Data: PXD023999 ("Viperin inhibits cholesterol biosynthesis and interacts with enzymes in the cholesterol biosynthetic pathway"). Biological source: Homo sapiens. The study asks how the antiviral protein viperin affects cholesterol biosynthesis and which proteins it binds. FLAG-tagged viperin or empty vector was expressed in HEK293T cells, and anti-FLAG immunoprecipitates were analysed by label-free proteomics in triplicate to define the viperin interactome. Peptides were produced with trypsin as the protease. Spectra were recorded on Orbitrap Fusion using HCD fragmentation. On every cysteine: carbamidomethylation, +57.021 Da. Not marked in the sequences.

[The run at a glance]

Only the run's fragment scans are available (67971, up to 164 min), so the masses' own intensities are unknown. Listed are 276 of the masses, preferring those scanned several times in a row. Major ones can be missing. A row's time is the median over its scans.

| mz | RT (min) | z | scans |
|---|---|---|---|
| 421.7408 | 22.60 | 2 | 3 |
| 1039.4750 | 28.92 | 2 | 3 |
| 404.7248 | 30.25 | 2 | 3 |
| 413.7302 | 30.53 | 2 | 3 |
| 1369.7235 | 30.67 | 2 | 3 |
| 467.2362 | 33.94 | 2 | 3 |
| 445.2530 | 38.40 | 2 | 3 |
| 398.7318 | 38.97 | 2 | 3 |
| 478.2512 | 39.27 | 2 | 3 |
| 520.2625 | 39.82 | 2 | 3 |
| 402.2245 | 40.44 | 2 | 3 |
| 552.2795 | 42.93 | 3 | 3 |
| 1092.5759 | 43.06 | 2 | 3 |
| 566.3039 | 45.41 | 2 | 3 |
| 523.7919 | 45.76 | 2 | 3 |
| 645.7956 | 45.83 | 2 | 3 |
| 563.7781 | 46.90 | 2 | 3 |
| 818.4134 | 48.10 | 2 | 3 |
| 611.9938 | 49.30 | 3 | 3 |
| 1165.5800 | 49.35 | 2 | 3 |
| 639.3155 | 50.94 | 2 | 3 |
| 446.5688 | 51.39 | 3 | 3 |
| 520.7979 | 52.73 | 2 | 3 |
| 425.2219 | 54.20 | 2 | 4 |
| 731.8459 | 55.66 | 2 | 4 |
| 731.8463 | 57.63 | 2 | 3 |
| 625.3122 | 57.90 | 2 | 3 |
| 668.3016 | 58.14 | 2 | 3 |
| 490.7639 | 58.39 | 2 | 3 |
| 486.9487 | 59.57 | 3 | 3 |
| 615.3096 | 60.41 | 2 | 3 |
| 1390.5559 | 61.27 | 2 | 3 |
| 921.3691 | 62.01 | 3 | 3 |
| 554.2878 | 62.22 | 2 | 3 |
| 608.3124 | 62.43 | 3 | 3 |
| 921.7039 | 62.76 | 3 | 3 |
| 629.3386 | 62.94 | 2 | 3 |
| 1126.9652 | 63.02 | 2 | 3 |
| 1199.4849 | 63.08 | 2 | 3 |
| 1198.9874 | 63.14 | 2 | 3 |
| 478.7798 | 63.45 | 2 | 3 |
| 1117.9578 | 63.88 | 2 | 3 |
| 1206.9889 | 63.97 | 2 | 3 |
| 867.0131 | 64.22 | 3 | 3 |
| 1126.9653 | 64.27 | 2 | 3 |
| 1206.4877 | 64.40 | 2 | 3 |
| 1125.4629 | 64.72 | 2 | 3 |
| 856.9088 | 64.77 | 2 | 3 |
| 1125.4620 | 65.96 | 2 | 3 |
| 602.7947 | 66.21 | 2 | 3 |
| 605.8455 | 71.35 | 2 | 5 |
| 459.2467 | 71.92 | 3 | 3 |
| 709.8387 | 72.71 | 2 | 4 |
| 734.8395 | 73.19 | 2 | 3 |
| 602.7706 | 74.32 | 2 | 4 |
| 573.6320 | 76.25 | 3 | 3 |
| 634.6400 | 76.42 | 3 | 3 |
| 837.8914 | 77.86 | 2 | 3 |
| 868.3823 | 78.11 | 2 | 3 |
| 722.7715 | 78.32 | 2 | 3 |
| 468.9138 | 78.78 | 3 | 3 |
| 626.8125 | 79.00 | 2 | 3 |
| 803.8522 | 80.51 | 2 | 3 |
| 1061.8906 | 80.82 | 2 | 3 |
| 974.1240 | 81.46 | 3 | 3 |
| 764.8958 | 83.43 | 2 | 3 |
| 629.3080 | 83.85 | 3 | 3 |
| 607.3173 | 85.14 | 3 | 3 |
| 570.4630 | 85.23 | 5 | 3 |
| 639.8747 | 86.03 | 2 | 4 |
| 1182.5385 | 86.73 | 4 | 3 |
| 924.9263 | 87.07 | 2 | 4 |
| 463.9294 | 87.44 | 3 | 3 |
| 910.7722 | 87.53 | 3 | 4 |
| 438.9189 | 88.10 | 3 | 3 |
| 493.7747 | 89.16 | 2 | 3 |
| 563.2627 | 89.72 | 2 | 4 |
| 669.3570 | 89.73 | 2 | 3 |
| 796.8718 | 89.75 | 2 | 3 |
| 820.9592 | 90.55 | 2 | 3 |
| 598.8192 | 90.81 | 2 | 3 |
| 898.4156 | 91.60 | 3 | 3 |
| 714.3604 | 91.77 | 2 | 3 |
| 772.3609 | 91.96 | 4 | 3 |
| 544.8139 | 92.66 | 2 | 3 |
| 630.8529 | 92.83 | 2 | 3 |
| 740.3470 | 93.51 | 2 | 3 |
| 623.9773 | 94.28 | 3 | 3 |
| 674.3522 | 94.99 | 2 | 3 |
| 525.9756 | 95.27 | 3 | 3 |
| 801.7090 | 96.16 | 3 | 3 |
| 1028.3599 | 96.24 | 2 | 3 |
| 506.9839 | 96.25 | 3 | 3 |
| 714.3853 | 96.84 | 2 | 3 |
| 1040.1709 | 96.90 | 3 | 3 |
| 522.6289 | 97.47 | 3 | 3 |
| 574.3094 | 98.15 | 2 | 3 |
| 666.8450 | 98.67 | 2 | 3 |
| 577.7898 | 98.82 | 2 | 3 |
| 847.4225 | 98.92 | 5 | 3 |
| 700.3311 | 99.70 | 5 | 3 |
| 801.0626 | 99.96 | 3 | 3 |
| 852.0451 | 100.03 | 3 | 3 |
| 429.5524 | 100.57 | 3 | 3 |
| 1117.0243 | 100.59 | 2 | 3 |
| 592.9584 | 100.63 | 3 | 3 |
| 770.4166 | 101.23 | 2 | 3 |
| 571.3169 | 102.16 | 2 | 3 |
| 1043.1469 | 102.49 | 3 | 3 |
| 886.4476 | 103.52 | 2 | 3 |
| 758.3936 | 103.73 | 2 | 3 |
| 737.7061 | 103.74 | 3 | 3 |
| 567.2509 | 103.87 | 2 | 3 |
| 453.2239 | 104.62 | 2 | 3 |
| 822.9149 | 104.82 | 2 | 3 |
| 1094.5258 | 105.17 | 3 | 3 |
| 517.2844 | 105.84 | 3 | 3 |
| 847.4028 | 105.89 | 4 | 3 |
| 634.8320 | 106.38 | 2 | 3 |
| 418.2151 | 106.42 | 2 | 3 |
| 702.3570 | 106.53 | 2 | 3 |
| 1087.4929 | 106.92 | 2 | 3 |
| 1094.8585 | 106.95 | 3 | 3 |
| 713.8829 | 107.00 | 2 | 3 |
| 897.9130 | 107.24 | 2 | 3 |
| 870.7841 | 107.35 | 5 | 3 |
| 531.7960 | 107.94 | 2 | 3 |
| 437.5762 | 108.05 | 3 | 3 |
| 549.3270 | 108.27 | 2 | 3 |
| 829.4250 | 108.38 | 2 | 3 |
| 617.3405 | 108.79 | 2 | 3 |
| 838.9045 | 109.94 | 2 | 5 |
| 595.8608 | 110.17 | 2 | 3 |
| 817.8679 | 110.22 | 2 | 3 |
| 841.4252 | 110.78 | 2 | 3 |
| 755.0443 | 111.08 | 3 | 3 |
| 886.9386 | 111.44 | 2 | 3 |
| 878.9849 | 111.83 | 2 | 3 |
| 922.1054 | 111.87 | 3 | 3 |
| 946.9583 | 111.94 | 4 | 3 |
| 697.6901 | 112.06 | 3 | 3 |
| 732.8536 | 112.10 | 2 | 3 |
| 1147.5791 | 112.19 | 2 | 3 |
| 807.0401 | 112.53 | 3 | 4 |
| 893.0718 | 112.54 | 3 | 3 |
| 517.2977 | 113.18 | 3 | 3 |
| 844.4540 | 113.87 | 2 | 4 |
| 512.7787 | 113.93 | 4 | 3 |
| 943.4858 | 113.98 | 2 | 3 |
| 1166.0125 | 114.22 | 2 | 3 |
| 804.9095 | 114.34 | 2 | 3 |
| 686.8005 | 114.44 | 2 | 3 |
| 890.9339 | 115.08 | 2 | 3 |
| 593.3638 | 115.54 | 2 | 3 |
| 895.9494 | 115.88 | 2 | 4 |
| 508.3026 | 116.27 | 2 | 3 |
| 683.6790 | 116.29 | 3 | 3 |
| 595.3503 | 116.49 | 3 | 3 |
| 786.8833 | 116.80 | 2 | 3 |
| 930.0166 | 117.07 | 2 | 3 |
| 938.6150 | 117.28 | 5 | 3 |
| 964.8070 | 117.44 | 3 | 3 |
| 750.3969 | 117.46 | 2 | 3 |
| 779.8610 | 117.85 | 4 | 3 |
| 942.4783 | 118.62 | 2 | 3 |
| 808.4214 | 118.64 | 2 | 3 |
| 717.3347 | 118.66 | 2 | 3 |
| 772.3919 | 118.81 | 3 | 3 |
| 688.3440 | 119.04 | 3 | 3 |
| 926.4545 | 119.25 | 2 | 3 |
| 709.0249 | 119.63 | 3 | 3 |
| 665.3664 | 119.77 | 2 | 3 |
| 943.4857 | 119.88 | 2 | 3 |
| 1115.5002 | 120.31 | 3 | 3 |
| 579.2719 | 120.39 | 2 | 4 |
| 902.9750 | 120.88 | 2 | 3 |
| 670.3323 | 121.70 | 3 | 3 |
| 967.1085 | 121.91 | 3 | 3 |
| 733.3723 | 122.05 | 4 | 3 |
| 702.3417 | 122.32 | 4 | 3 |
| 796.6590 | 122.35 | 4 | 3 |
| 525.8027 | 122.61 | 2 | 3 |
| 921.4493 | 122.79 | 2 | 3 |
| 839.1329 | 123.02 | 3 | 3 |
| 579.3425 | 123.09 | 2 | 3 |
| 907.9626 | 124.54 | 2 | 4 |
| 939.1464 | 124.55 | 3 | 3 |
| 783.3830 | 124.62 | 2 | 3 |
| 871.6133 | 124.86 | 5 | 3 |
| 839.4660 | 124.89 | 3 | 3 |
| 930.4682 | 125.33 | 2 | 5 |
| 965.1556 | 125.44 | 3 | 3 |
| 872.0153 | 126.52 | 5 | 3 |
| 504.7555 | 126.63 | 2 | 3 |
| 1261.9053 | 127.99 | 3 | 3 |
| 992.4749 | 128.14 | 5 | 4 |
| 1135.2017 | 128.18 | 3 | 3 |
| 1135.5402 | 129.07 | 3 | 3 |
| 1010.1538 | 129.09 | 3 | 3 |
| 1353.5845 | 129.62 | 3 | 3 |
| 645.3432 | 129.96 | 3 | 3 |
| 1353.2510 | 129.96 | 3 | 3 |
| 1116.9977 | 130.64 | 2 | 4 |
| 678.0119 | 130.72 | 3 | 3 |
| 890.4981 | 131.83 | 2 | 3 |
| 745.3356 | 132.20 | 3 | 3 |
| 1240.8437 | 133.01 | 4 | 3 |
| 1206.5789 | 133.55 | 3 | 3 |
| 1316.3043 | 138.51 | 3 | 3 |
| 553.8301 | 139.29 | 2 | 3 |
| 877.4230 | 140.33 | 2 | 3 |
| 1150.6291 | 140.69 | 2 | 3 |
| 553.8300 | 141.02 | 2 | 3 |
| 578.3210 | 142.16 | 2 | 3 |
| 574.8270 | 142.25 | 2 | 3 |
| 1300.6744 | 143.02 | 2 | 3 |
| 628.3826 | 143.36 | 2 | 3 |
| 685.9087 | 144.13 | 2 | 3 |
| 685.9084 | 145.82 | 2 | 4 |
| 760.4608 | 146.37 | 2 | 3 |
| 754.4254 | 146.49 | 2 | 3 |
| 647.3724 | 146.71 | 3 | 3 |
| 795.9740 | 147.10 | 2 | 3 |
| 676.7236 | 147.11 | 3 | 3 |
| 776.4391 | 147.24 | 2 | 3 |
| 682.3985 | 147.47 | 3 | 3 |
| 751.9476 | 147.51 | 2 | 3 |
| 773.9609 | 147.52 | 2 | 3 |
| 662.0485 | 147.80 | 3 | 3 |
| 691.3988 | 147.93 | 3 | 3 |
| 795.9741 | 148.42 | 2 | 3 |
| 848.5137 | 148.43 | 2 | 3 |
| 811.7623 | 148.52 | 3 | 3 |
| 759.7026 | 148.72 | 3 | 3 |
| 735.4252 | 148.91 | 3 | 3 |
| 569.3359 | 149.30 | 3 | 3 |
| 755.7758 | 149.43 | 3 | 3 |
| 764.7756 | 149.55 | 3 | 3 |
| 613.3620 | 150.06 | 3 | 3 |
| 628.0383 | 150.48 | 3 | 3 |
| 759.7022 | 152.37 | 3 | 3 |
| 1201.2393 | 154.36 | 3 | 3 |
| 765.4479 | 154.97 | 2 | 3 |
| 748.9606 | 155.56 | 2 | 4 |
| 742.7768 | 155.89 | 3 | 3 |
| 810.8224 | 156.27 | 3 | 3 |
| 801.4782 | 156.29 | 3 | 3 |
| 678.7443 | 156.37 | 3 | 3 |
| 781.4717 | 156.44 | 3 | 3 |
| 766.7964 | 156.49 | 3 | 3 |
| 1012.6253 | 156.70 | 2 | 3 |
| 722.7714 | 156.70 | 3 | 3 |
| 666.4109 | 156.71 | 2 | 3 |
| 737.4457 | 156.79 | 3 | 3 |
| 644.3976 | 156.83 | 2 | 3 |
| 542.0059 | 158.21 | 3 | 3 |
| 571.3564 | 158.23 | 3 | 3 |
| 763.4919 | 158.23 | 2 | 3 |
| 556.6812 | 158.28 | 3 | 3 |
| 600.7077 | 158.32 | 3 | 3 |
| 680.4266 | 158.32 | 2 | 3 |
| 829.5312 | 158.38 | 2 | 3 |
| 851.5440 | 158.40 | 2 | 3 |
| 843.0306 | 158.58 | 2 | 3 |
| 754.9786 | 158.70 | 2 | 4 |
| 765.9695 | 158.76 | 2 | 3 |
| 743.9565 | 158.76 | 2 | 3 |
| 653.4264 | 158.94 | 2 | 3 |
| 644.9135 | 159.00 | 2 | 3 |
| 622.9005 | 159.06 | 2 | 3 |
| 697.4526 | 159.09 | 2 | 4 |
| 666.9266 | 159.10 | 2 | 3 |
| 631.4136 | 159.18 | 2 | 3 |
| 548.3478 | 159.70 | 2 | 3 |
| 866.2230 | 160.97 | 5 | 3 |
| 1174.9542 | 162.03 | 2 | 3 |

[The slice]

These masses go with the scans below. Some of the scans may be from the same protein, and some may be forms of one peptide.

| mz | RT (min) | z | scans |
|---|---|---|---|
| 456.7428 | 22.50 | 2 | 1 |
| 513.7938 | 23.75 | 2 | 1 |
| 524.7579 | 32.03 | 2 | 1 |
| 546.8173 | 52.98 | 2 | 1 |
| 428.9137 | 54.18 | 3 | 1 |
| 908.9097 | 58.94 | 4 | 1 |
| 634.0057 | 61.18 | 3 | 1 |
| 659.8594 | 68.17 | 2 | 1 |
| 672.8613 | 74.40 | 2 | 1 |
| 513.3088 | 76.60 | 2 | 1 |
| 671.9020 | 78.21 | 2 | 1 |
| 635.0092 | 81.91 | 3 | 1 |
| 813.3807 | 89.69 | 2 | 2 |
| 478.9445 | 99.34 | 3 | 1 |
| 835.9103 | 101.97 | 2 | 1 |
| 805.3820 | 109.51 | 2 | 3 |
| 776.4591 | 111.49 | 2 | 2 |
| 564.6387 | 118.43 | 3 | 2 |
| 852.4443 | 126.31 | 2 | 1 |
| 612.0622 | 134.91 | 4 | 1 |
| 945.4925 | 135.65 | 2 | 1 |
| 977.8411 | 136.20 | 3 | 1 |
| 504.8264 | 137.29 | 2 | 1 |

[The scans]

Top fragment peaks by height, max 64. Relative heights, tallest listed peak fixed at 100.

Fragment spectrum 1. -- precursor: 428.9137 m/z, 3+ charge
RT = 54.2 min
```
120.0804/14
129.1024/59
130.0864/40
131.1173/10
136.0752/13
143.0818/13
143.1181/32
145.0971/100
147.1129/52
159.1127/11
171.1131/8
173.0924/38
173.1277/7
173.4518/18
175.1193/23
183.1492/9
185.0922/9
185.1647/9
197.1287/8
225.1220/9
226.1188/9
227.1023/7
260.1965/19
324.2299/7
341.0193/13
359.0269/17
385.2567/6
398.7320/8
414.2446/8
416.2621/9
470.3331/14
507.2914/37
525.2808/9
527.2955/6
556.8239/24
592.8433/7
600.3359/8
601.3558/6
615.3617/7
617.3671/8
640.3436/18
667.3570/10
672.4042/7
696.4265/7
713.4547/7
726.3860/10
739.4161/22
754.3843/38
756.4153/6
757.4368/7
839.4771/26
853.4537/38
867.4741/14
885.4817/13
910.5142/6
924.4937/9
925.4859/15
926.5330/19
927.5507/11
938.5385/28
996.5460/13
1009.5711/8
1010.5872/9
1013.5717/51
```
Annotated peaks: 145.10 -> a2 | 129.10 -> y1-H2O | 147.11 -> y1 | 1013.57 -> y9 | 130.09 -> y1-NH3 | 173.09 -> b2 | 507.29 -> y9^2 | 556.82 -> y10^2 | 739.42 -> y6-NH3 | 260.20 -> y2 | 926.53 -> y8 | 996.55 -> y9-NH3 | 414.24 -> int. SGIR | 600.34 -> y5
Sequences that fit:
  TAVSGIRPENLK [99%]

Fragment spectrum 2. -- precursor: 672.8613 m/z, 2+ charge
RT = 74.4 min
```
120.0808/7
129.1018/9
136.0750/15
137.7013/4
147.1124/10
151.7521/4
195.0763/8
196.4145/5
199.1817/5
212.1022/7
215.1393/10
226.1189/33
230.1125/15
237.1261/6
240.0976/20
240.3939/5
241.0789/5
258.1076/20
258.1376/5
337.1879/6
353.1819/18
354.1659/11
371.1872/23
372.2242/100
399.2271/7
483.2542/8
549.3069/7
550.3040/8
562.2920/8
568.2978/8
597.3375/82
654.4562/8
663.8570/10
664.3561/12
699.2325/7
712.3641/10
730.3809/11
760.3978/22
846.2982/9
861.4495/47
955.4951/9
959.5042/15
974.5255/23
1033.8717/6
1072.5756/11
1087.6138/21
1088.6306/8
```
Annotated peaks: 372.22 -> y3 | 597.34 -> y5 | 861.45 -> y7 | 226.12 -> int. PQ | 371.19 -> b3 | 974.53 -> y8 | 760.40 -> y6 | 1087.61 -> y9 | 258.11 -> b2 | 240.10 -> b2-H2O | 353.18 -> b3-H2O | 230.11 -> a2 | 136.08 -> imm Y | 664.36 -> precursor-NH3^2 | 354.17 -> b3-NH3 | 730.38 -> b6-H2O | 147.11 -> y1 | 215.14 -> int. IT | 663.86 -> precursor-H2O^2 | 955.50 -> b8-H2O | 129.10 -> y1-H2O | 568.30 -> b5-NH3 | 483.25 -> y4-NH3 | 241.08 -> b2-NH3
Sequences that fit:
  QELITYPQPQK [99%]

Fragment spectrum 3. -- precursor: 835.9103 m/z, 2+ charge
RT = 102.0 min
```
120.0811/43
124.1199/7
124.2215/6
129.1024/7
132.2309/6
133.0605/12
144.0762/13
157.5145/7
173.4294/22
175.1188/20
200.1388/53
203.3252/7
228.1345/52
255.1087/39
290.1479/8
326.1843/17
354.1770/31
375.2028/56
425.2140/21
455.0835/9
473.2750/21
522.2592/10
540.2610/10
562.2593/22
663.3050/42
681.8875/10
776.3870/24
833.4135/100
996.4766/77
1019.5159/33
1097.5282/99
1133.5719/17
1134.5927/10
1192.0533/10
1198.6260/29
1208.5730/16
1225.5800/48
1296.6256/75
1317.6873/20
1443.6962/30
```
Annotated peaks: 833.41 -> y8 | 1097.53 -> y10 | 996.48 -> y9 | 1296.63 -> y12 | 375.20 -> b3 | 200.14 -> a2 | 228.13 -> b2 | 1225.58 -> y11 | 120.08 -> imm F | 663.31 -> y6 | 1443.70 -> y13 | 776.39 -> y7 | 562.26 -> y5 | 175.12 -> y1 | 1208.57 -> y11-NH3 | 540.26 -> y10-H2O^2 | 290.15 -> y2
Sequences that fit:
  NLFAQTYGLTGSQDR [99%]

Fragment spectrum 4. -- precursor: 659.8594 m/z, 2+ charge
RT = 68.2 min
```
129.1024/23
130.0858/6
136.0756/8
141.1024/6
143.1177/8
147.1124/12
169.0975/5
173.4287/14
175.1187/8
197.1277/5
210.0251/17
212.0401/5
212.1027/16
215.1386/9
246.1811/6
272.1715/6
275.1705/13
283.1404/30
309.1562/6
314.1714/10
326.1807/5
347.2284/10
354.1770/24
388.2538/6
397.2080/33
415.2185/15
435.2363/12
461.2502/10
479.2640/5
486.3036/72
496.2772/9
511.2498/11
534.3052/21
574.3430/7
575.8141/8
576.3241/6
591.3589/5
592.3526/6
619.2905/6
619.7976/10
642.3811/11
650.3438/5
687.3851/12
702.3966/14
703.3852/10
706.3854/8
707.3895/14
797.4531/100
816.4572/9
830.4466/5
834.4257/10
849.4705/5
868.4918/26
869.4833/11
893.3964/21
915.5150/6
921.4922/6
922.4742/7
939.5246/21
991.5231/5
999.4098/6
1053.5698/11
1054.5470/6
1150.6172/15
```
Annotated peaks: 797.45 -> y7 | 486.30 -> y4 | 283.14 -> int. APN | 868.49 -> y8 | 354.18 -> int. APNA | 939.52 -> y9 | 1150.62 -> y11 | 1053.57 -> y10 | 175.12 -> y1 | 575.81 -> y11^2 | 141.10 -> a2 | 169.10 -> b2
Sequences that fit:
  PAPNAAPVDPTLR [99%]

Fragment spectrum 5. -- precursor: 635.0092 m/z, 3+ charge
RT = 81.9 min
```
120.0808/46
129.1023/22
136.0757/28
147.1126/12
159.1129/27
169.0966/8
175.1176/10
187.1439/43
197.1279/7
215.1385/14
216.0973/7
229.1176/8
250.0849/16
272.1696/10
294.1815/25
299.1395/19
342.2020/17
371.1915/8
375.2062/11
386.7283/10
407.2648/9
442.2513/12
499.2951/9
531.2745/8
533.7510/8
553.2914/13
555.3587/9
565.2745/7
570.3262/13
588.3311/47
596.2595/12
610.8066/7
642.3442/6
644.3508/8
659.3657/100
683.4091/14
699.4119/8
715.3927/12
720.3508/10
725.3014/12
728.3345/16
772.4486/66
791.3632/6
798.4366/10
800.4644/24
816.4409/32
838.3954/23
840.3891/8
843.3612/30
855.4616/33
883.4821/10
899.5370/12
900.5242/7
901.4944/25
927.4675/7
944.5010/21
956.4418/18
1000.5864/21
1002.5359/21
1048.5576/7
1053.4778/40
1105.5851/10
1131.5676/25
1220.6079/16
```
Annotated peaks: 659.37 -> y6 | 772.45 -> y7 | 588.33 -> y5 | 120.08 -> imm F | 855.46 -> b8 | 1131.57 -> b10 | 901.49 -> y8 | 129.10 -> y1-H2O | 1002.54 -> b9 | 342.20 -> b6^2 | 1220.61 -> y11 | 683.41 -> b6 | 570.33 -> b5 | 553.29 -> y10^2 | 147.11 -> y1 | 442.25 -> y8-H2O^2 | 375.21 -> y3 | 1105.59 -> y10 | 883.48 -> y8-H2O | 386.73 -> y7^2 | 798.44 -> b7 | 229.12 -> int. LN[Deamidated] | 371.19 -> int. LEQ | 610.81 -> y11^2 | 1048.56 -> y9 | 642.34 -> y6-NH3
Sequences that fit:
  KALEQLN[Deamidated]GFELAGRPMK [99%]

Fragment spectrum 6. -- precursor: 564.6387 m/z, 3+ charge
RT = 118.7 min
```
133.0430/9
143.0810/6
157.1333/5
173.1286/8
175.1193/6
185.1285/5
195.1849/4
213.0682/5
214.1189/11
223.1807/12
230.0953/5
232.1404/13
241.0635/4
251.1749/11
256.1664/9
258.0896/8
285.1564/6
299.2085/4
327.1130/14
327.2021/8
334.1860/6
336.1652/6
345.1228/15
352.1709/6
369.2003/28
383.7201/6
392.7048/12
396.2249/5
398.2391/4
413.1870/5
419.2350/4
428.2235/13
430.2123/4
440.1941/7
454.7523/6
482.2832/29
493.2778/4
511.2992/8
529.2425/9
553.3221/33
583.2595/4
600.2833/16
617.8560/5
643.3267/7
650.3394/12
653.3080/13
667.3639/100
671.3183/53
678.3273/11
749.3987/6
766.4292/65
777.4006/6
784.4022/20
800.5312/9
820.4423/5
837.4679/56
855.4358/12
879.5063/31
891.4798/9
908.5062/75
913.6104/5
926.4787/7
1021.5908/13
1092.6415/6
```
Annotated peaks: 667.36 -> y6 | 908.51 -> y9 | 766.43 -> y7 | 837.47 -> y8 | 671.32 -> b7 | 553.32 -> y5 | 482.28 -> y4 | 369.20 -> y3 | 784.40 -> b8 | 600.28 -> b6 | 345.12 -> b3 | 327.11 -> b3-H2O | 653.31 -> b7-H2O | 1021.59 -> y10 | 232.14 -> y2 | 650.34 -> y6-NH3 | 855.44 -> b9 | 214.12 -> int. VN | 256.17 -> int. IAA | 133.04 -> a1 | 891.48 -> y9-NH3 | 529.24 -> b5 | 511.30 -> y10^2 | 327.20 -> int. IAAA | 258.09 -> b2 | 643.33 -> a7 | 440.19 -> b4-H2O | 926.48 -> b10 | 285.16 -> int. AVN | 334.19 -> y6^2 | 175.12 -> y1 | 454.75 -> y9^2 | 383.72 -> y7^2 | 143.08 -> int. AA | 749.40 -> y7-NH3 | 352.17 -> y3-NH3 | 157.13 -> int. IA-CO | 820.44 -> y8-NH3 | 185.13 -> int. IA | 230.10 -> a2 | 617.86 -> y13^2 | 419.24 -> y8^2 | 398.24 -> int. VNAL
Sequences that fit:
  CPSIAAAIAAVNALHGR [80%]
  PCSIAAAIAAVNALHGR [20%]
Two adjacent residues could be the other way round.

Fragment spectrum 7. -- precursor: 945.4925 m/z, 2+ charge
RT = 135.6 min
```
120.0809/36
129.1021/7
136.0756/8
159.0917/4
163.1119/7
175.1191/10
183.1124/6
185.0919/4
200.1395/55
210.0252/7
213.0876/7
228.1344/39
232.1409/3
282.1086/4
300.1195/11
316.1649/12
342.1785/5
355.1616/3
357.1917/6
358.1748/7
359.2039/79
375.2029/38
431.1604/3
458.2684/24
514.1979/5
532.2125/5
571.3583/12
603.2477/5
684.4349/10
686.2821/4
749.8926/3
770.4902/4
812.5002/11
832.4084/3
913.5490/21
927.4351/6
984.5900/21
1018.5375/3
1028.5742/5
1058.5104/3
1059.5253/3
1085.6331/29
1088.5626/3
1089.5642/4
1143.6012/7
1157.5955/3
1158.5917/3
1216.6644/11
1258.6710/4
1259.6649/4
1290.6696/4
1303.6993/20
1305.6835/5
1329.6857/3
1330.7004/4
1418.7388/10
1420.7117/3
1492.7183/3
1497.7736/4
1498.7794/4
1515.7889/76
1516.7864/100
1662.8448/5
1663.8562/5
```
Annotated peaks: 1516.79 -> y14 M+1 | 359.20 -> y3 | 1515.79 -> y14 | 200.14 -> a2 | 228.13 -> b2 | 375.20 -> b3 | 120.08 -> imm F | 1085.63 -> y10 | 458.27 -> y4 | 913.55 -> y8 | 984.59 -> y9 | 1303.70 -> y12 | 571.36 -> y5 | 1216.66 -> y11 | 812.50 -> y7 | 300.12 -> int. PDS | 175.12 -> y1 | 684.43 -> y6 | 1418.74 -> y13 | 213.09 -> int. PD | 358.17 -> b3-NH3 | 357.19 -> b3-H2O | 342.18 -> y3-NH3 | 1663.86 -> y15 M+1 | 1662.84 -> y15 | 603.25 -> int. PDSMTA | 1498.78 -> y14-NH3 | 282.11 -> int. PDS-H2O | 185.09 -> int. PS | 1497.77 -> y14-H2O | 749.89 -> y14-NH3^2 | 431.16 -> int. PDSM
Sequences that fit:
  NLFPDSMTATQLLVPSR [99%]

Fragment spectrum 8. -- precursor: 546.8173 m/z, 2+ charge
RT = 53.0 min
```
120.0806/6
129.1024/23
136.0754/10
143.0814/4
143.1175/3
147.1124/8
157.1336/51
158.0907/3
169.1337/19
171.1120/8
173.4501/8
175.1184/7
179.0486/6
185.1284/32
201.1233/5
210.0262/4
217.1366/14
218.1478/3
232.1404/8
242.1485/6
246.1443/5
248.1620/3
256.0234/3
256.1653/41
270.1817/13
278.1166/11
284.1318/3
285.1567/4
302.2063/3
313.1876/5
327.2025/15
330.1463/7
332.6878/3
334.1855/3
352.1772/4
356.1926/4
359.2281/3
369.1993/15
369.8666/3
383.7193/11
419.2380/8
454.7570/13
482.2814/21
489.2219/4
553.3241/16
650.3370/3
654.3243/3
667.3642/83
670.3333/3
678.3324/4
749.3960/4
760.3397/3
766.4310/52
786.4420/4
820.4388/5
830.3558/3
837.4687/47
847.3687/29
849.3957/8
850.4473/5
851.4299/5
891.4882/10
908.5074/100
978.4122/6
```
Annotated peaks: 908.51 -> y9 | 667.36 -> y6 | 766.43 -> y7 | 157.13 -> a2 | 837.47 -> y8 | 256.17 -> b3 | 185.13 -> b2 | 482.28 -> y4 | 553.32 -> y5 | 369.20 -> y3 | 327.20 -> b4 | 454.76 -> y9^2 | 383.72 -> y7^2 | 419.24 -> y8^2 | 232.14 -> y2 | 171.11 -> int. AV | 175.12 -> y1 | 242.15 -> int. AAV | 820.44 -> y8-NH3 | 143.08 -> int. AA | 356.19 -> int. AAVN | 285.16 -> int. AVN | 158.09 -> y1-NH3 | 143.12 -> int. AV-CO | 334.19 -> y6^2 | 650.34 -> y6-NH3
Sequences that fit:
  AIAAVNALHGR [99%]

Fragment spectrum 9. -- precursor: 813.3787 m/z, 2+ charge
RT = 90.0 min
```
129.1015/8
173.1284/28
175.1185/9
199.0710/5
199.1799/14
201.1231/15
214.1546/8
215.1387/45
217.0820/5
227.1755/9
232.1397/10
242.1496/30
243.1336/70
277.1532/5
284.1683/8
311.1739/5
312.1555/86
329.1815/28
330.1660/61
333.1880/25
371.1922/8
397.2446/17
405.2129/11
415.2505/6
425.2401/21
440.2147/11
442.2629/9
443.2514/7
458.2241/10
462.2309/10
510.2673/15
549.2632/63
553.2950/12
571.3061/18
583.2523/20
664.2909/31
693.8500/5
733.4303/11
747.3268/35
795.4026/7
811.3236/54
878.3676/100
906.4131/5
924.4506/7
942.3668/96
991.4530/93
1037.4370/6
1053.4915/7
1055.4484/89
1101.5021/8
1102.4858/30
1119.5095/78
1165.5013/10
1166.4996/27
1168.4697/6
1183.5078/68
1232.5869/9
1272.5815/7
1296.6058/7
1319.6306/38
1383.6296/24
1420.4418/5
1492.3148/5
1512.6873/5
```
Annotated peaks: 878.37 -> y8-CH4SO | 942.37 -> y8 | 991.45 -> y9-CH4SO | 1055.45 -> y9 | 312.16 -> b3-H2O | 1119.51 -> y10-CH4SO | 243.13 -> b2 | 1183.51 -> y10 | 549.26 -> y5 | 330.17 -> b3 | 811.32 -> y7 | 215.14 -> a2 | 1319.63 -> y12-CH4SO | 747.33 -> y7-CH4SO | 664.29 -> y6 | 242.15 -> int. IQ | 173.13 -> int. SI-CO | 329.18 -> int. SIQ | 333.19 -> y3 | 1383.63 -> y12 | 425.24 -> b4-H2O | 583.25 -> y10-H2O^2 | 571.31 -> b5 | 201.12 -> int. SI | 553.30 -> b5-H2O | 462.23 -> y4 | 232.14 -> y2 | 1165.50 -> y10-H2O | 458.22 -> int. ESIQ | 442.26 -> int. SIQL | 175.12 -> y1 | 1232.59 -> y11-CH4SO | 214.15 -> int. IQ-CO | 1296.61 -> y11 | 443.25 -> b4 | 1037.44 -> y9-H2O | 311.17 -> int. SIQ-H2O | 199.07 -> int. ES-H2O | 217.08 -> int. ES
Sequences that fit:
  IESIQLMM[Oxidation]DSETGR [98%]

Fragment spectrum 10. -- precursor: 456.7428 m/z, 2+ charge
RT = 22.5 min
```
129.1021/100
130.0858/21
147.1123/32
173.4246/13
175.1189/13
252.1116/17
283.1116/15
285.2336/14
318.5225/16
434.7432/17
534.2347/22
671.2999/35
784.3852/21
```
Annotated peaks: 129.10 -> y1-H2O | 671.30 -> y5 | 147.11 -> y1 | 534.23 -> y4 | 130.09 -> y1-NH3 | 784.39 -> y6
Sequences that fit:
  KLHEEEK [99%]

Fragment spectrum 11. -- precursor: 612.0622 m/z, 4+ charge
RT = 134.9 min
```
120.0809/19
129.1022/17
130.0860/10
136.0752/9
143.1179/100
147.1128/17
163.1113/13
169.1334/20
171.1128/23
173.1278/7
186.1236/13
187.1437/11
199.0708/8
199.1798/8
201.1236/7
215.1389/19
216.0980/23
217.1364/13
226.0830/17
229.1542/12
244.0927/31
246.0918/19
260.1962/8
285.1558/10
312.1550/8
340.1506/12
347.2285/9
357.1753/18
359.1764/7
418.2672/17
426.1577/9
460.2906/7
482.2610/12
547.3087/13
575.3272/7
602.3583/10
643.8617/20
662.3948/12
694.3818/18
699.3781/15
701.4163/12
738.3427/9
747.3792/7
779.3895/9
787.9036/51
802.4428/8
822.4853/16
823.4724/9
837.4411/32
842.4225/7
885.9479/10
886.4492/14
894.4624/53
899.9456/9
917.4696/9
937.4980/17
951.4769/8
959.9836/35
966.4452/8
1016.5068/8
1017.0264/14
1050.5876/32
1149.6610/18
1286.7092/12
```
Annotated peaks: 143.12 -> a2 | 894.46 -> y15^2 | 787.90 -> y13^2 | 959.98 -> y16^2 | 1050.59 -> y9 | 837.44 -> y14^2 | 244.09 -> int. NE | 171.11 -> b2 | 216.10 -> int. NE-CO | 643.86 -> y11^2 | 120.08 -> imm F | 246.09 -> int. MN | 694.38 -> y6 | 357.18 -> int. LNE | 1149.66 -> y10 | 418.27 -> y4 | 129.10 -> y1-H2O | 937.50 -> y8 | 226.08 -> int. NE-H2O | 147.11 -> y1 | 822.49 -> y7 | 699.38 -> y12-NH3^2 | 886.45 -> y15-NH3^2 M+1 | 547.31 -> y5 | 1286.71 -> y11 | 285.16 -> b3 | 885.95 -> y15-NH3^2 | 130.09 -> y1-NH3 | 347.23 -> y3 | 426.16 -> int. CQH | 779.39 -> y13-NH3^2 | 260.20 -> y2 | 951.48 -> y16-NH3^2 | 1016.51 -> y17^2 | 575.33 -> y10^2 | 201.12 -> y4-NH3^2 | 359.18 -> int. LMN
Sequences that fit:
  GLNELMNVCQHVLDKFEASIK [99%]

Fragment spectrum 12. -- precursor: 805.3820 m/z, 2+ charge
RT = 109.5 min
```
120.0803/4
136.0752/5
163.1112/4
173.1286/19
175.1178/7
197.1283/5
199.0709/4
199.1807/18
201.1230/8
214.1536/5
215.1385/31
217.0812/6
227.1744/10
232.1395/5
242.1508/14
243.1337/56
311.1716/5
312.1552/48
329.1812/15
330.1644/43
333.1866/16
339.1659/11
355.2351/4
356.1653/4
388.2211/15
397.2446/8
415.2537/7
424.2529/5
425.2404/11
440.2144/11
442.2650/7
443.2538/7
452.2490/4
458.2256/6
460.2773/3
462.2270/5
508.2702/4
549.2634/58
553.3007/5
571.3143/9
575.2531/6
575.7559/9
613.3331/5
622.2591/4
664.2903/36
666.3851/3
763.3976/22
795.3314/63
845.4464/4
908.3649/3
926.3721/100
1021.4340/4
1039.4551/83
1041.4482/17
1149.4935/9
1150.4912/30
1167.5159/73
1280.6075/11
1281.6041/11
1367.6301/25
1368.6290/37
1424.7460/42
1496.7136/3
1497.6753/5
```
Compared with scan 9, this peptide measures about 15.99 Da lighter. Shared peaks include scan 9's b4, b5, y1, y2, y3, y4, y5 and y6. Shifted by that mass: scan 9's y7 to 795.33, y8 to 926.37, y9 to 1039.46, y10 to 1167.52, y11 to 1280.61.
Annotated peaks: 926.37 -> y8 | 1039.46 -> y9 | 1167.52 -> y10 | 795.33 -> y7 | 549.26 -> y5 | 243.13 -> b2 | 312.16 -> b3-H2O | 330.16 -> b3 | 1368.63 -> y12 M+1 | 664.29 -> y6 | 215.14 -> a2 | 1150.49 -> y10-NH3 | 1367.63 -> y12 | 173.13 -> int. SI-CO | 333.19 -> y3 | 329.18 -> int. SIQ | 242.15 -> int. IQ | 425.24 -> b4-H2O | 1281.60 -> y11 M+1 | 1280.61 -> y11 | 1149.49 -> y10-H2O | 571.31 -> b5 | 575.76 -> y10-NH3^2 | 201.12 -> int. SI | 443.25 -> b4 | 175.12 -> y1 | 415.25 -> a4 | 442.27 -> int. SIQL | 458.23 -> int. ESIQ | 575.25 -> y10-H2O^2 | 217.08 -> int. ES | 553.30 -> b5-H2O | 214.15 -> int. IQ-CO | 311.17 -> int. SIQ-H2O | 232.14 -> y2 | 462.23 -> y4 | 199.07 -> int. ES-H2O | 355.24 -> int. IQL | 1021.43 -> y9-H2O | 666.39 -> b6-H2O | 908.36 -> y8-H2O
Sequences that fit:
  IESIQLMMDSETGR [99%]

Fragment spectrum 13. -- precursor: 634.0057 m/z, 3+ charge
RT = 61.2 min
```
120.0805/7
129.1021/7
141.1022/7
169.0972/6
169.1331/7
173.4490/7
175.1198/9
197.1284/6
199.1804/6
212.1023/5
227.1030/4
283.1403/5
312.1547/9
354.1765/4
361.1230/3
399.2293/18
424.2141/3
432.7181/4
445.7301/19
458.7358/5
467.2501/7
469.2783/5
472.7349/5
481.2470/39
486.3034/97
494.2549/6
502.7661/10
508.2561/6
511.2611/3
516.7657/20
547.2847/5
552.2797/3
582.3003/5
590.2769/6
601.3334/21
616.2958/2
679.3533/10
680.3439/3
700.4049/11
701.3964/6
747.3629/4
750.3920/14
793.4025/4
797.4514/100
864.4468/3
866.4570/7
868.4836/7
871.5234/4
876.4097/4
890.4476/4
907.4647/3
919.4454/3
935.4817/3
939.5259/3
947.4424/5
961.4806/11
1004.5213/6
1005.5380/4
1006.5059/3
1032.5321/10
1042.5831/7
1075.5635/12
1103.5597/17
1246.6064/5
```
Compared with scan 4, the neutral mass is about 581.29 Da heavier. Shared peaks include that scan's y1, y4, y7, y8 and y9. Shifted by that mass, divided by the ion's charge: that scan's b2 to 750.39 (b7 here), y11^2 to 866.46 (y16^2 here).
Annotated peaks: 797.45 -> y7 | 486.30 -> y4 | 481.25 -> b9^2 | 601.33 -> y5 | 516.77 -> b10^2 | 399.23 -> y7^2 | 1103.56 -> b11 | 750.39 -> b7 | 1075.56 -> a11 | 700.40 -> y6 | 961.48 -> b9 | 1032.53 -> b10 | 679.35 -> b6 | 175.12 -> y1 | 312.15 -> int. PVD | 868.48 -> y8 | 169.13 -> int. PV-CO | 141.10 -> a2 | 866.46 -> y16^2 | 508.26 -> b10-NH3^2 | 1004.52 -> a10 | 169.10 -> b2 | 197.13 -> int. PV | 469.28 -> y4-NH3 | 283.14 -> b5-NH3^2 | 212.10 -> int. PN | 582.30 -> b5 | 472.73 -> b9-NH3^2 | 354.18 -> int. APNA | 227.10 -> int. PE | 939.53 -> y9 | 511.26 -> int. PEQR | 552.28 -> b11^2
Sequences that fit:
  APEQRPAPNAAPVDPTLR [99%]

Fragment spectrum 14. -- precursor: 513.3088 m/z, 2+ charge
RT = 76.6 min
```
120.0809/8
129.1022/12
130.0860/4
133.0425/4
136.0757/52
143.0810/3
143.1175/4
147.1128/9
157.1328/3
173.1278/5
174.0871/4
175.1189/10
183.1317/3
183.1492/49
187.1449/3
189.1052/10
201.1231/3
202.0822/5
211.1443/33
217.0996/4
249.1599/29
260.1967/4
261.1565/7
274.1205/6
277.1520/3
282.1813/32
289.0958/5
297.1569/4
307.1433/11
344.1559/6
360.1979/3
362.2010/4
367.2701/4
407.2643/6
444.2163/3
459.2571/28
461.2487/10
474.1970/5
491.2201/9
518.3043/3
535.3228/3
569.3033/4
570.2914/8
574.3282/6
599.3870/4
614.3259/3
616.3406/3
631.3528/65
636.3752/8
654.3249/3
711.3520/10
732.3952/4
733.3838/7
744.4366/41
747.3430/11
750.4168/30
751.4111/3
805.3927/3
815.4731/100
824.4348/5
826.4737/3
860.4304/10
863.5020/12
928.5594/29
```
Annotated peaks: 815.47 -> y8 | 631.35 -> y6 | 183.15 -> a2 | 744.44 -> y7 | 211.14 -> b2 | 282.18 -> b3 | 928.56 -> y9 | 461.25 -> y4 | 175.12 -> y1 | 574.33 -> y5 | 360.20 -> y3 | 444.22 -> y4-NH3 | 614.33 -> y6-NH3
Sequences that fit:
  PLAIGLTGQR [99%]

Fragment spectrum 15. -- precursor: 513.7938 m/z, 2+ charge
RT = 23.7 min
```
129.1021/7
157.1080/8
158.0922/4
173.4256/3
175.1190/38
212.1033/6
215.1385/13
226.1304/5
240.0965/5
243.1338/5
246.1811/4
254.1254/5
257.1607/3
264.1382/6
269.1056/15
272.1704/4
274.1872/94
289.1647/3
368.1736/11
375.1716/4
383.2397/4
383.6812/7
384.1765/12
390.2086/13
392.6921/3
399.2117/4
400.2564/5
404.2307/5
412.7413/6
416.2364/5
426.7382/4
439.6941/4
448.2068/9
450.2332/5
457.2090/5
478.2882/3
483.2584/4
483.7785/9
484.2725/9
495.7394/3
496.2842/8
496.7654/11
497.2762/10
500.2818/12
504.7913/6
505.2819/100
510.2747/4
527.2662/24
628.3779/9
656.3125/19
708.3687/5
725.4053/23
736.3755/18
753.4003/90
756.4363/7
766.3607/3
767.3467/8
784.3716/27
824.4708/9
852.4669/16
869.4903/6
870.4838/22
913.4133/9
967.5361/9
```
Annotated peaks: 505.28 -> precursor-NH3^2 | 274.19 -> y2 | 753.40 -> b6 | 175.12 -> y1 | 725.41 -> a6 | 870.48 -> y7 | 736.38 -> b6-NH3 | 852.47 -> b7 | 500.28 -> y4 | 824.47 -> a7 | 628.38 -> y5 | 157.11 -> y1-H2O | 756.44 -> y6 | 504.79 -> precursor-H2O^2 | 254.13 -> b2-NH3 | 426.74 -> b7^2 | 399.21 -> b3 | 510.27 -> b4-NH3 | 158.09 -> y1-NH3 | 483.26 -> y4-NH3 | 257.16 -> y2-NH3
Sequences that fit:
  RNQKPEVR [99%]

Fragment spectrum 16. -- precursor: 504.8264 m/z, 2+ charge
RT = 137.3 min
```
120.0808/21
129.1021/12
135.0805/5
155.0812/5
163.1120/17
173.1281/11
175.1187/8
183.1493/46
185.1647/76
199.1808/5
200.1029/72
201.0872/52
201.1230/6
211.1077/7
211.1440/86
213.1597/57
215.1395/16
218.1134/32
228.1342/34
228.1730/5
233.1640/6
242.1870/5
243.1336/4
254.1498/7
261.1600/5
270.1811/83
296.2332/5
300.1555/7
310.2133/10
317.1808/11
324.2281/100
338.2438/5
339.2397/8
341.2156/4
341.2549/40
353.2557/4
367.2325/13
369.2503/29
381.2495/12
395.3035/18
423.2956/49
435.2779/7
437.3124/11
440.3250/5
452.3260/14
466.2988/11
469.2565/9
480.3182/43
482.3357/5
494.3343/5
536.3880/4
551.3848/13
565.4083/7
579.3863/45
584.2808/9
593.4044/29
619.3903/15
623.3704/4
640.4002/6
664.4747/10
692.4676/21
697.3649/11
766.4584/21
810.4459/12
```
Annotated peaks: 324.23 -> int. PII | 270.18 -> b3 | 185.16 -> a2 | 200.10 -> y2-H2O | 213.16 -> b2 | 201.09 -> y2-NH3 | 423.30 -> int. VPII | 579.39 -> b6 | 341.25 -> a4 | 218.11 -> y2 | 369.25 -> b4 | 692.47 -> b7 | 367.23 -> int. LGVP | 466.30 -> b5 | 317.18 -> y3 | 664.47 -> a7 | 310.21 -> int. VPI | 254.15 -> int. GVP | 300.16 -> y3-NH3 | 640.40 -> y6 | 242.19 -> a3 | 341.22 -> int. IVQ | 623.37 -> y6-NH3
Sequences that fit:
  VLGVPIIVQA [99%]

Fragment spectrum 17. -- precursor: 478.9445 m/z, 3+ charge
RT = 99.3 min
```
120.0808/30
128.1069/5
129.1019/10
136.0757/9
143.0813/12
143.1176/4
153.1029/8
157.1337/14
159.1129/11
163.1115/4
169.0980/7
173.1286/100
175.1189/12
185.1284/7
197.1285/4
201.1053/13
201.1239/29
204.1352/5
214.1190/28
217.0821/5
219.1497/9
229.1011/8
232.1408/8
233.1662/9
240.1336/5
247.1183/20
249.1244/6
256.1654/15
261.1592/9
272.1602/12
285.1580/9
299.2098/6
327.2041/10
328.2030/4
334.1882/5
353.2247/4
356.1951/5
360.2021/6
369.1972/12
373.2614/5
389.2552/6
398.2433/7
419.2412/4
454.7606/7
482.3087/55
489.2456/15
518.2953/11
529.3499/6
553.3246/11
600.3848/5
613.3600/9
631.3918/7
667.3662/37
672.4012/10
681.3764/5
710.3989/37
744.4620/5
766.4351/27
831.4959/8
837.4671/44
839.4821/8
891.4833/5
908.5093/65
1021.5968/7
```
Compared with scan 8, the neutral mass is about 342.19 Da heavier. Recurring here: that scan's y5, y6, y6^2, y7, y8, y8^2, y9 and y9^2.
Annotated peaks: 173.13 -> a2 | 908.51 -> y9 | 837.47 -> y8 | 667.37 -> y6 | 201.12 -> b2 | 214.12 -> int. VN | 766.44 -> y7 | 256.17 -> int. IAA | 157.13 -> int. IA-CO | 175.12 -> y1 | 143.08 -> int. AA | 369.20 -> y3 | 272.16 -> b3 | 553.32 -> y5 | 327.20 -> int. IAAA | 285.16 -> int. AVN | 232.14 -> y2 | 454.76 -> y9^2 | 185.13 -> int. IA | 1021.60 -> y10 | 398.24 -> int. VNAL | 891.48 -> y9-NH3 | 334.19 -> y6^2 | 356.20 -> int. AAVN | 419.24 -> y8^2
Sequences that fit:
  SIAAAIAAVNALHGR [99%]

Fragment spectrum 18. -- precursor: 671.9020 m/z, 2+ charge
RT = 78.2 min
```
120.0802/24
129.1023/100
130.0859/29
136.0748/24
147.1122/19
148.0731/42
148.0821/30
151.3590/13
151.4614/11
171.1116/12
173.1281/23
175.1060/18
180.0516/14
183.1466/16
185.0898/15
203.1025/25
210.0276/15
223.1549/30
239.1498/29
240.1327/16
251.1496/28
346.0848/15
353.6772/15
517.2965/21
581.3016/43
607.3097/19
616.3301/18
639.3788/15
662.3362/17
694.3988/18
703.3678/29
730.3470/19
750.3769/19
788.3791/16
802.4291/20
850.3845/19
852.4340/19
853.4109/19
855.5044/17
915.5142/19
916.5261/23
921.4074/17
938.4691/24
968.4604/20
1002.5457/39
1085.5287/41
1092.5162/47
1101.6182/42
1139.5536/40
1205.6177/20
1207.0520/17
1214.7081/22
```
Annotated peaks: 129.10 -> y1-H2O | 1101.62 -> y10 | 1002.55 -> y9 | 703.37 -> y6 | 130.09 -> y1-NH3 | 1214.71 -> y11 | 517.30 -> y4 | 802.43 -> y7 | 915.51 -> y8 | 147.11 -> y1
Sequences that fit:
  KLVSIVADQLEK [99%]

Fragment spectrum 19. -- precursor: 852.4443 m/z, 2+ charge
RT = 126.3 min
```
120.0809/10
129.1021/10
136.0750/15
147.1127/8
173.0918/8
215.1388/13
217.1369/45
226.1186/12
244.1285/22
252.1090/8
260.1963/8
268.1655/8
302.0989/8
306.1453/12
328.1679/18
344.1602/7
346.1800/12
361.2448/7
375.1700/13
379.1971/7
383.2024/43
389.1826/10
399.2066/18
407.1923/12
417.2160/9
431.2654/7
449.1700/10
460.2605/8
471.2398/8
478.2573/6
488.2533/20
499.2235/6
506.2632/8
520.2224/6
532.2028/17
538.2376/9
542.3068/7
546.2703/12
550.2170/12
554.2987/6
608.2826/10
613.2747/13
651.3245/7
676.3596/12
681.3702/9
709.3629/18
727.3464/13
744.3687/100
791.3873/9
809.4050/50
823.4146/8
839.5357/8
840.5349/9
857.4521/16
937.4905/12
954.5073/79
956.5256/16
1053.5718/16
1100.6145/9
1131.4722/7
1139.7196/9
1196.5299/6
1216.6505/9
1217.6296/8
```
Annotated peaks: 744.37 -> y6 | 954.51 -> y8 | 217.14 -> a2 | 383.20 -> y3 | 244.13 -> int. TAA | 488.25 -> b5 | 709.36 -> int. PLPTYH | 328.17 -> b3-H2O | 399.21 -> b4-H2O | 1053.57 -> y9 | 857.45 -> y7 | 136.08 -> imm Y | 727.35 -> y6-NH3 | 613.27 -> int. PTYHN | 215.14 -> int. IT | 346.18 -> b3 | 306.15 -> int. AAY | 937.49 -> y8-NH3 | 226.12 -> int. TAA-H2O | 546.27 -> y4 | 407.19 -> int. TAAY | 1216.65 -> y10 | 417.22 -> b4 | 252.11 -> int. HN | 173.09 -> int. TA | 460.26 -> a5 | 651.32 -> b6
Sequences that fit:
  MITAAYVPLPTYHNL [99%]

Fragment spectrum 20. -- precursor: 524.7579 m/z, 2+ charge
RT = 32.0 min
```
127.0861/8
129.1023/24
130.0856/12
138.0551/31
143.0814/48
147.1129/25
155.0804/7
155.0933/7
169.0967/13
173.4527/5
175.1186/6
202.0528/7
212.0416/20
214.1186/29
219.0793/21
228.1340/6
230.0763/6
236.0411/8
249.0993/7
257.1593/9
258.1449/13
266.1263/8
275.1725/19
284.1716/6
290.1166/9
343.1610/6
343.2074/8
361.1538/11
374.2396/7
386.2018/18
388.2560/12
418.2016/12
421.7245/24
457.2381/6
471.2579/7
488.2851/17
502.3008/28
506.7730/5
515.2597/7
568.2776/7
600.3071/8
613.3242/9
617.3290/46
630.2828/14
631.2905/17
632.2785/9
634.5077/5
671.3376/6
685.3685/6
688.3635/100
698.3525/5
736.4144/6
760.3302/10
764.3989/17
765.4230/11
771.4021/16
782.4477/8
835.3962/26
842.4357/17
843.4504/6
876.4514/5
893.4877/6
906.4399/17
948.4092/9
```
Annotated peaks: 688.36 -> y6 | 143.08 -> b2 | 617.33 -> y5 | 214.12 -> b3 | 502.30 -> y4 | 835.40 -> y7 | 147.11 -> y1 | 129.10 -> y1-H2O | 219.08 -> int. AM[Oxidation] | 275.17 -> y2 | 386.20 -> y7-CH4SO^2 | 842.44 -> y8-CH4SO | 906.44 -> y8 | 771.40 -> y7-CH4SO | 258.14 -> y2-NH3 | 388.26 -> y3 | 130.09 -> y1-NH3 | 418.20 -> y7^2 | 361.15 -> b4 | 257.16 -> y2-H2O | 290.12 -> int. AAM[Oxidation] | 600.31 -> y5-NH3 | 671.34 -> y6-NH3 | 343.16 -> int. N[Deamidated]NL | 230.08 -> int. N[Deamidated]N | 228.13 -> int. NL
Sequences that fit:
  AAAM[Oxidation]AN[Deamidated]NLQK [70%]
  AAAM[Oxidation]ANN[Deamidated]LQK [25%]
These differ only in where the modification sits.

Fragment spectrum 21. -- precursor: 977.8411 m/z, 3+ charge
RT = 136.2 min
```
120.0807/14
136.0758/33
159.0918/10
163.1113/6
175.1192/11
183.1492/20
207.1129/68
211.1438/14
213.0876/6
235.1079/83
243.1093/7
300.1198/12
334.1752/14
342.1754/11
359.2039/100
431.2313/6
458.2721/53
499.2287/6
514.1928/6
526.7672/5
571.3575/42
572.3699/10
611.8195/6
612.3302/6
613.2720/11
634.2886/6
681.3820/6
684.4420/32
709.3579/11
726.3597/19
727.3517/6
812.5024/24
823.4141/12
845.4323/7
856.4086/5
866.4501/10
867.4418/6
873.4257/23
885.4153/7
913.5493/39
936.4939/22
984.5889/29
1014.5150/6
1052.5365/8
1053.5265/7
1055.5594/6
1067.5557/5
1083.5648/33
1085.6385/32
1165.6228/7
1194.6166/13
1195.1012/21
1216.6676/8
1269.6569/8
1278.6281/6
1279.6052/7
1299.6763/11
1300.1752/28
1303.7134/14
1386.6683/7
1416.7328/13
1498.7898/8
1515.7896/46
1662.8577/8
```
Against scan 7, the neutral mass is about 1041.53 Da heavier. The peaks in common include that scan's y7, y8, y9, y10, y11, y12, y14 and y15. Shifted by that mass: that scan's b2 to 1269.66 (b11 here), b3 to 1416.73 (b12 here).
Annotated peaks: 359.20 -> y3 | 235.11 -> b2 | 207.11 -> a2 | 458.27 -> y4 | 1515.79 -> y14 | 571.36 -> y5 | 913.55 -> y8 | 136.08 -> imm Y | 1085.64 -> y10 | 684.44 -> y6 | 984.59 -> y9 | 1300.18 -> y23^2 M+1 | 812.50 -> y7 | 936.49 -> y17-H2O^2 | 183.15 -> int. PL-CO | 726.36 -> int. PTYHNL | 120.08 -> imm F | 1303.71 -> y12 | 334.18 -> b3 | 211.14 -> int. PL | 1416.73 -> b12 | 1194.62 -> y21^2 | 300.12 -> int. PDS | 823.41 -> y15-NH3^2 | 1299.68 -> y23^2 | 175.12 -> y1 | 613.27 -> int. PTYHN | 342.18 -> y3-NH3 | 1662.86 -> y15 | 1216.67 -> y11 | 1269.66 -> b11 | 499.23 -> int. PTYH | 213.09 -> int. PD | 431.23 -> b4
Sequences that fit:
  AYVPLPTYHNLFPDSMTATQLLVPSR [99%]

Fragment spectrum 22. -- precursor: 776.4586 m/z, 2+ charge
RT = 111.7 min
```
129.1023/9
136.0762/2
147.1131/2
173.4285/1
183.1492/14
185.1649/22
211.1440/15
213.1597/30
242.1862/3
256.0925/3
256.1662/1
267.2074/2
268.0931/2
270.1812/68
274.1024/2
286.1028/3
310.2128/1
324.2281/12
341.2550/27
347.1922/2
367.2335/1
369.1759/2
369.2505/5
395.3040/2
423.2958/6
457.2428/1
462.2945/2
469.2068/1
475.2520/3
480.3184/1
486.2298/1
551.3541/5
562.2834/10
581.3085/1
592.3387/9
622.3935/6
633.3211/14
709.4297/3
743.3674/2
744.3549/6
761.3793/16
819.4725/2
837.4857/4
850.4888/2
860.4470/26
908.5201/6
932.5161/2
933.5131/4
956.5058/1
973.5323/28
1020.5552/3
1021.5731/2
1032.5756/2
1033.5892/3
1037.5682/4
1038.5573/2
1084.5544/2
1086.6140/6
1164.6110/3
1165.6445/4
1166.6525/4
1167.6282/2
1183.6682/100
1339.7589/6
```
Compared with scan 16, the neutral mass is about 543.26 Da heavier. The peaks in common include scan 16's b2, b3 and b4. Moved by the same mass: that scan's y2 to 761.38 (y7 here), y3 to 860.45 (y8 here), y6 to 1183.67 (y11 here).
Annotated peaks: 1183.67 -> y11 | 270.18 -> b3 | 213.16 -> b2 | 973.53 -> y9 | 341.26 -> a4 | 860.45 -> y8 | 185.16 -> a2 | 761.38 -> y7 | 211.14 -> int. PI | 183.15 -> int. PI-CO | 633.32 -> y6 | 324.23 -> int. PII | 562.28 -> y5 | 129.10 -> y1-H2O | 592.34 -> y11^2 | 744.35 -> y7-NH3 | 1339.76 -> y13 | 622.39 -> int. PIIVQA | 1086.61 -> y10 | 423.30 -> int. VPII | 551.35 -> int. PIIVQ | 369.25 -> b4 | 1166.65 -> y11-NH3 | 475.25 -> y4 | 242.19 -> a3 | 743.37 -> y7-H2O | 347.19 -> y3 | 147.11 -> y1 | 367.23 -> int. LGVP | 457.24 -> y4-H2O | 956.51 -> y9-NH3 | 310.21 -> int. VPI
Sequences that fit:
  VLGVPIIVQASQAEK [99%]

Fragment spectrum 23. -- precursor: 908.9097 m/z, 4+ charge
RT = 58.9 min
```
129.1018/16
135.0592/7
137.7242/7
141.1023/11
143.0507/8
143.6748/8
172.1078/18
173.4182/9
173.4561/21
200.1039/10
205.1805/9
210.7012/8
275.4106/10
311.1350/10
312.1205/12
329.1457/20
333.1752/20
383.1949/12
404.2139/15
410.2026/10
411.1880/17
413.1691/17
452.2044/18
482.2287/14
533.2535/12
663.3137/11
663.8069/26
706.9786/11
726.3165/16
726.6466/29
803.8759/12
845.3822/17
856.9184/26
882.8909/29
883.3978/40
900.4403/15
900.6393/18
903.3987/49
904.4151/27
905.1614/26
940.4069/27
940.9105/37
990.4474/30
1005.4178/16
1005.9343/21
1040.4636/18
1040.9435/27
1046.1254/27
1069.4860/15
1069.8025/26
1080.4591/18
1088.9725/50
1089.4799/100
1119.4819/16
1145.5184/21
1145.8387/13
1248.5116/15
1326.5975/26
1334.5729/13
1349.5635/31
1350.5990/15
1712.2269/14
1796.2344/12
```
Annotated peaks: 1089.48 -> y21^2 M+1 | 1088.97 -> y21^2 | 903.40 -> y9 | 883.40 -> y17^2 M+1 | 940.91 -> y18^2 M+1 | 1349.56 -> y13 | 990.45 -> y10 | 882.89 -> y17^2 | 726.65 -> y21^3 M+1 | 940.41 -> y18^2 | 904.42 -> precursor-H2O^4 | 1326.60 -> b12-NH3 | 663.81 -> b12-NH3^2 | 1145.52 -> y22^2 | 329.15 -> b3 | 333.18 -> y3 | 172.11 -> a2 | 1040.46 -> y20^2 | 452.20 -> y9^2 | 1080.46 -> y21-NH3^2 | 413.17 -> int. PAEN[Deamidated] | 845.38 -> y24^3 | 411.19 -> b4-NH3 | 726.32 -> y21^3 | 129.10 -> y1-H2O | 1119.48 -> y11 | 404.21 -> y4 | 1069.49 -> b20-H2O^2 | 1248.51 -> y12 | 482.23 -> b5-NH3 | 533.25 -> y5 | 803.88 -> b15-H2O^2 | 312.12 -> b3-NH3 | 663.31 -> b12-H2O^2 | 410.20 -> b4-H2O | 311.14 -> b3-H2O | 200.10 -> b2
Sequences that fit:
  QAEVANQETKEDLPAEN[Deamidated]GETKTEESPASDEAGEK [90%]

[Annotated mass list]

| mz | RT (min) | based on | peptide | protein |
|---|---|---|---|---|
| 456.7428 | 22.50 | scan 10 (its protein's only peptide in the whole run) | KLHEEEK | ITSN1 (rests on one peptide) |
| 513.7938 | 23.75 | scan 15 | RNQKPEVR | RPL24 |
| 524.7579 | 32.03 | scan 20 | AAAM[Oxidation]AN[Deamidated]NLQK (site uncertain) | RBM39 |
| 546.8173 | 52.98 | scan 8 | AIAAVNALHGR | RBM39 |
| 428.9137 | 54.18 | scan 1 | TAVSGIRPENLK | REXO4 |
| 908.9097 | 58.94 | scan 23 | QAEVANQETKEDLPAEN[Deamidated]GETKTEESPASDEAGEK | HMGN1 |
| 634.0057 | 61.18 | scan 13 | APEQRPAPNAAPVDPTLR | CDC73 |
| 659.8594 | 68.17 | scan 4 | PAPNAAPVDPTLR | CDC73 |
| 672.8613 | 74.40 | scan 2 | QELITYPQPQK | RBM6 |
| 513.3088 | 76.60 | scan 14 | PLAIGLTGQR | RBM39 (or a close relative) |
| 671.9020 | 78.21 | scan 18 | KLVSIVADQLEK | OGT |
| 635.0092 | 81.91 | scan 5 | KALEQLN[Deamidated]GFELAGRPMK | RBM39 |
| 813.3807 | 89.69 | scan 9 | IESIQLMM[Oxidation]DSETGR | RBM39 |
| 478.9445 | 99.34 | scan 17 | SIAAAIAAVNALHGR | RBM39 |
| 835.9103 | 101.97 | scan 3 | NLFAQTYGLTGSQDR | UBA1 |
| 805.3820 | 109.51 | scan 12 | IESIQLMMDSETGR | RBM39 |
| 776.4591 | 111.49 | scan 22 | VLGVPIIVQASQAEK | RBM39 |
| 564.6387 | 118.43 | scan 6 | CPSIAAAIAAVNALHGR (uncertain) | RBM39, if the peptide is right |
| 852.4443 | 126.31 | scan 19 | MITAAYVPLPTYHNL | RBM39 |
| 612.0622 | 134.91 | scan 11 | GLNELMNVCQHVLDKFEASIK | POLR1D |
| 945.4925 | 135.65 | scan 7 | NLFPDSMTATQLLVPSR | RBM39 |
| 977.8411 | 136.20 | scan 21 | AYVPLPTYHNLFPDSMTATQLLVPSR | RBM39 |
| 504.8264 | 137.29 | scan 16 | VLGVPIIVQA | RBM39 |

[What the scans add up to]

- Scans 4 and 13: 2 peptides of Parafibromin (CDC73, Q6P1J9). These scans cover residues 264-281 of its 531 residues.
- Scans 5, 7, 8, 9, 12, 14, 16, 17, 19, 20, 21 and 22: 11 peptides of RNA-binding protein 39 (RBM39, Q14498). These scans cover residues 208-232, 235-244, 276-289, 306-322, 480-494 and 500-529 of its 530 residues. 1 of the peptides could also come from a close relative. Scan 6 may belong here too.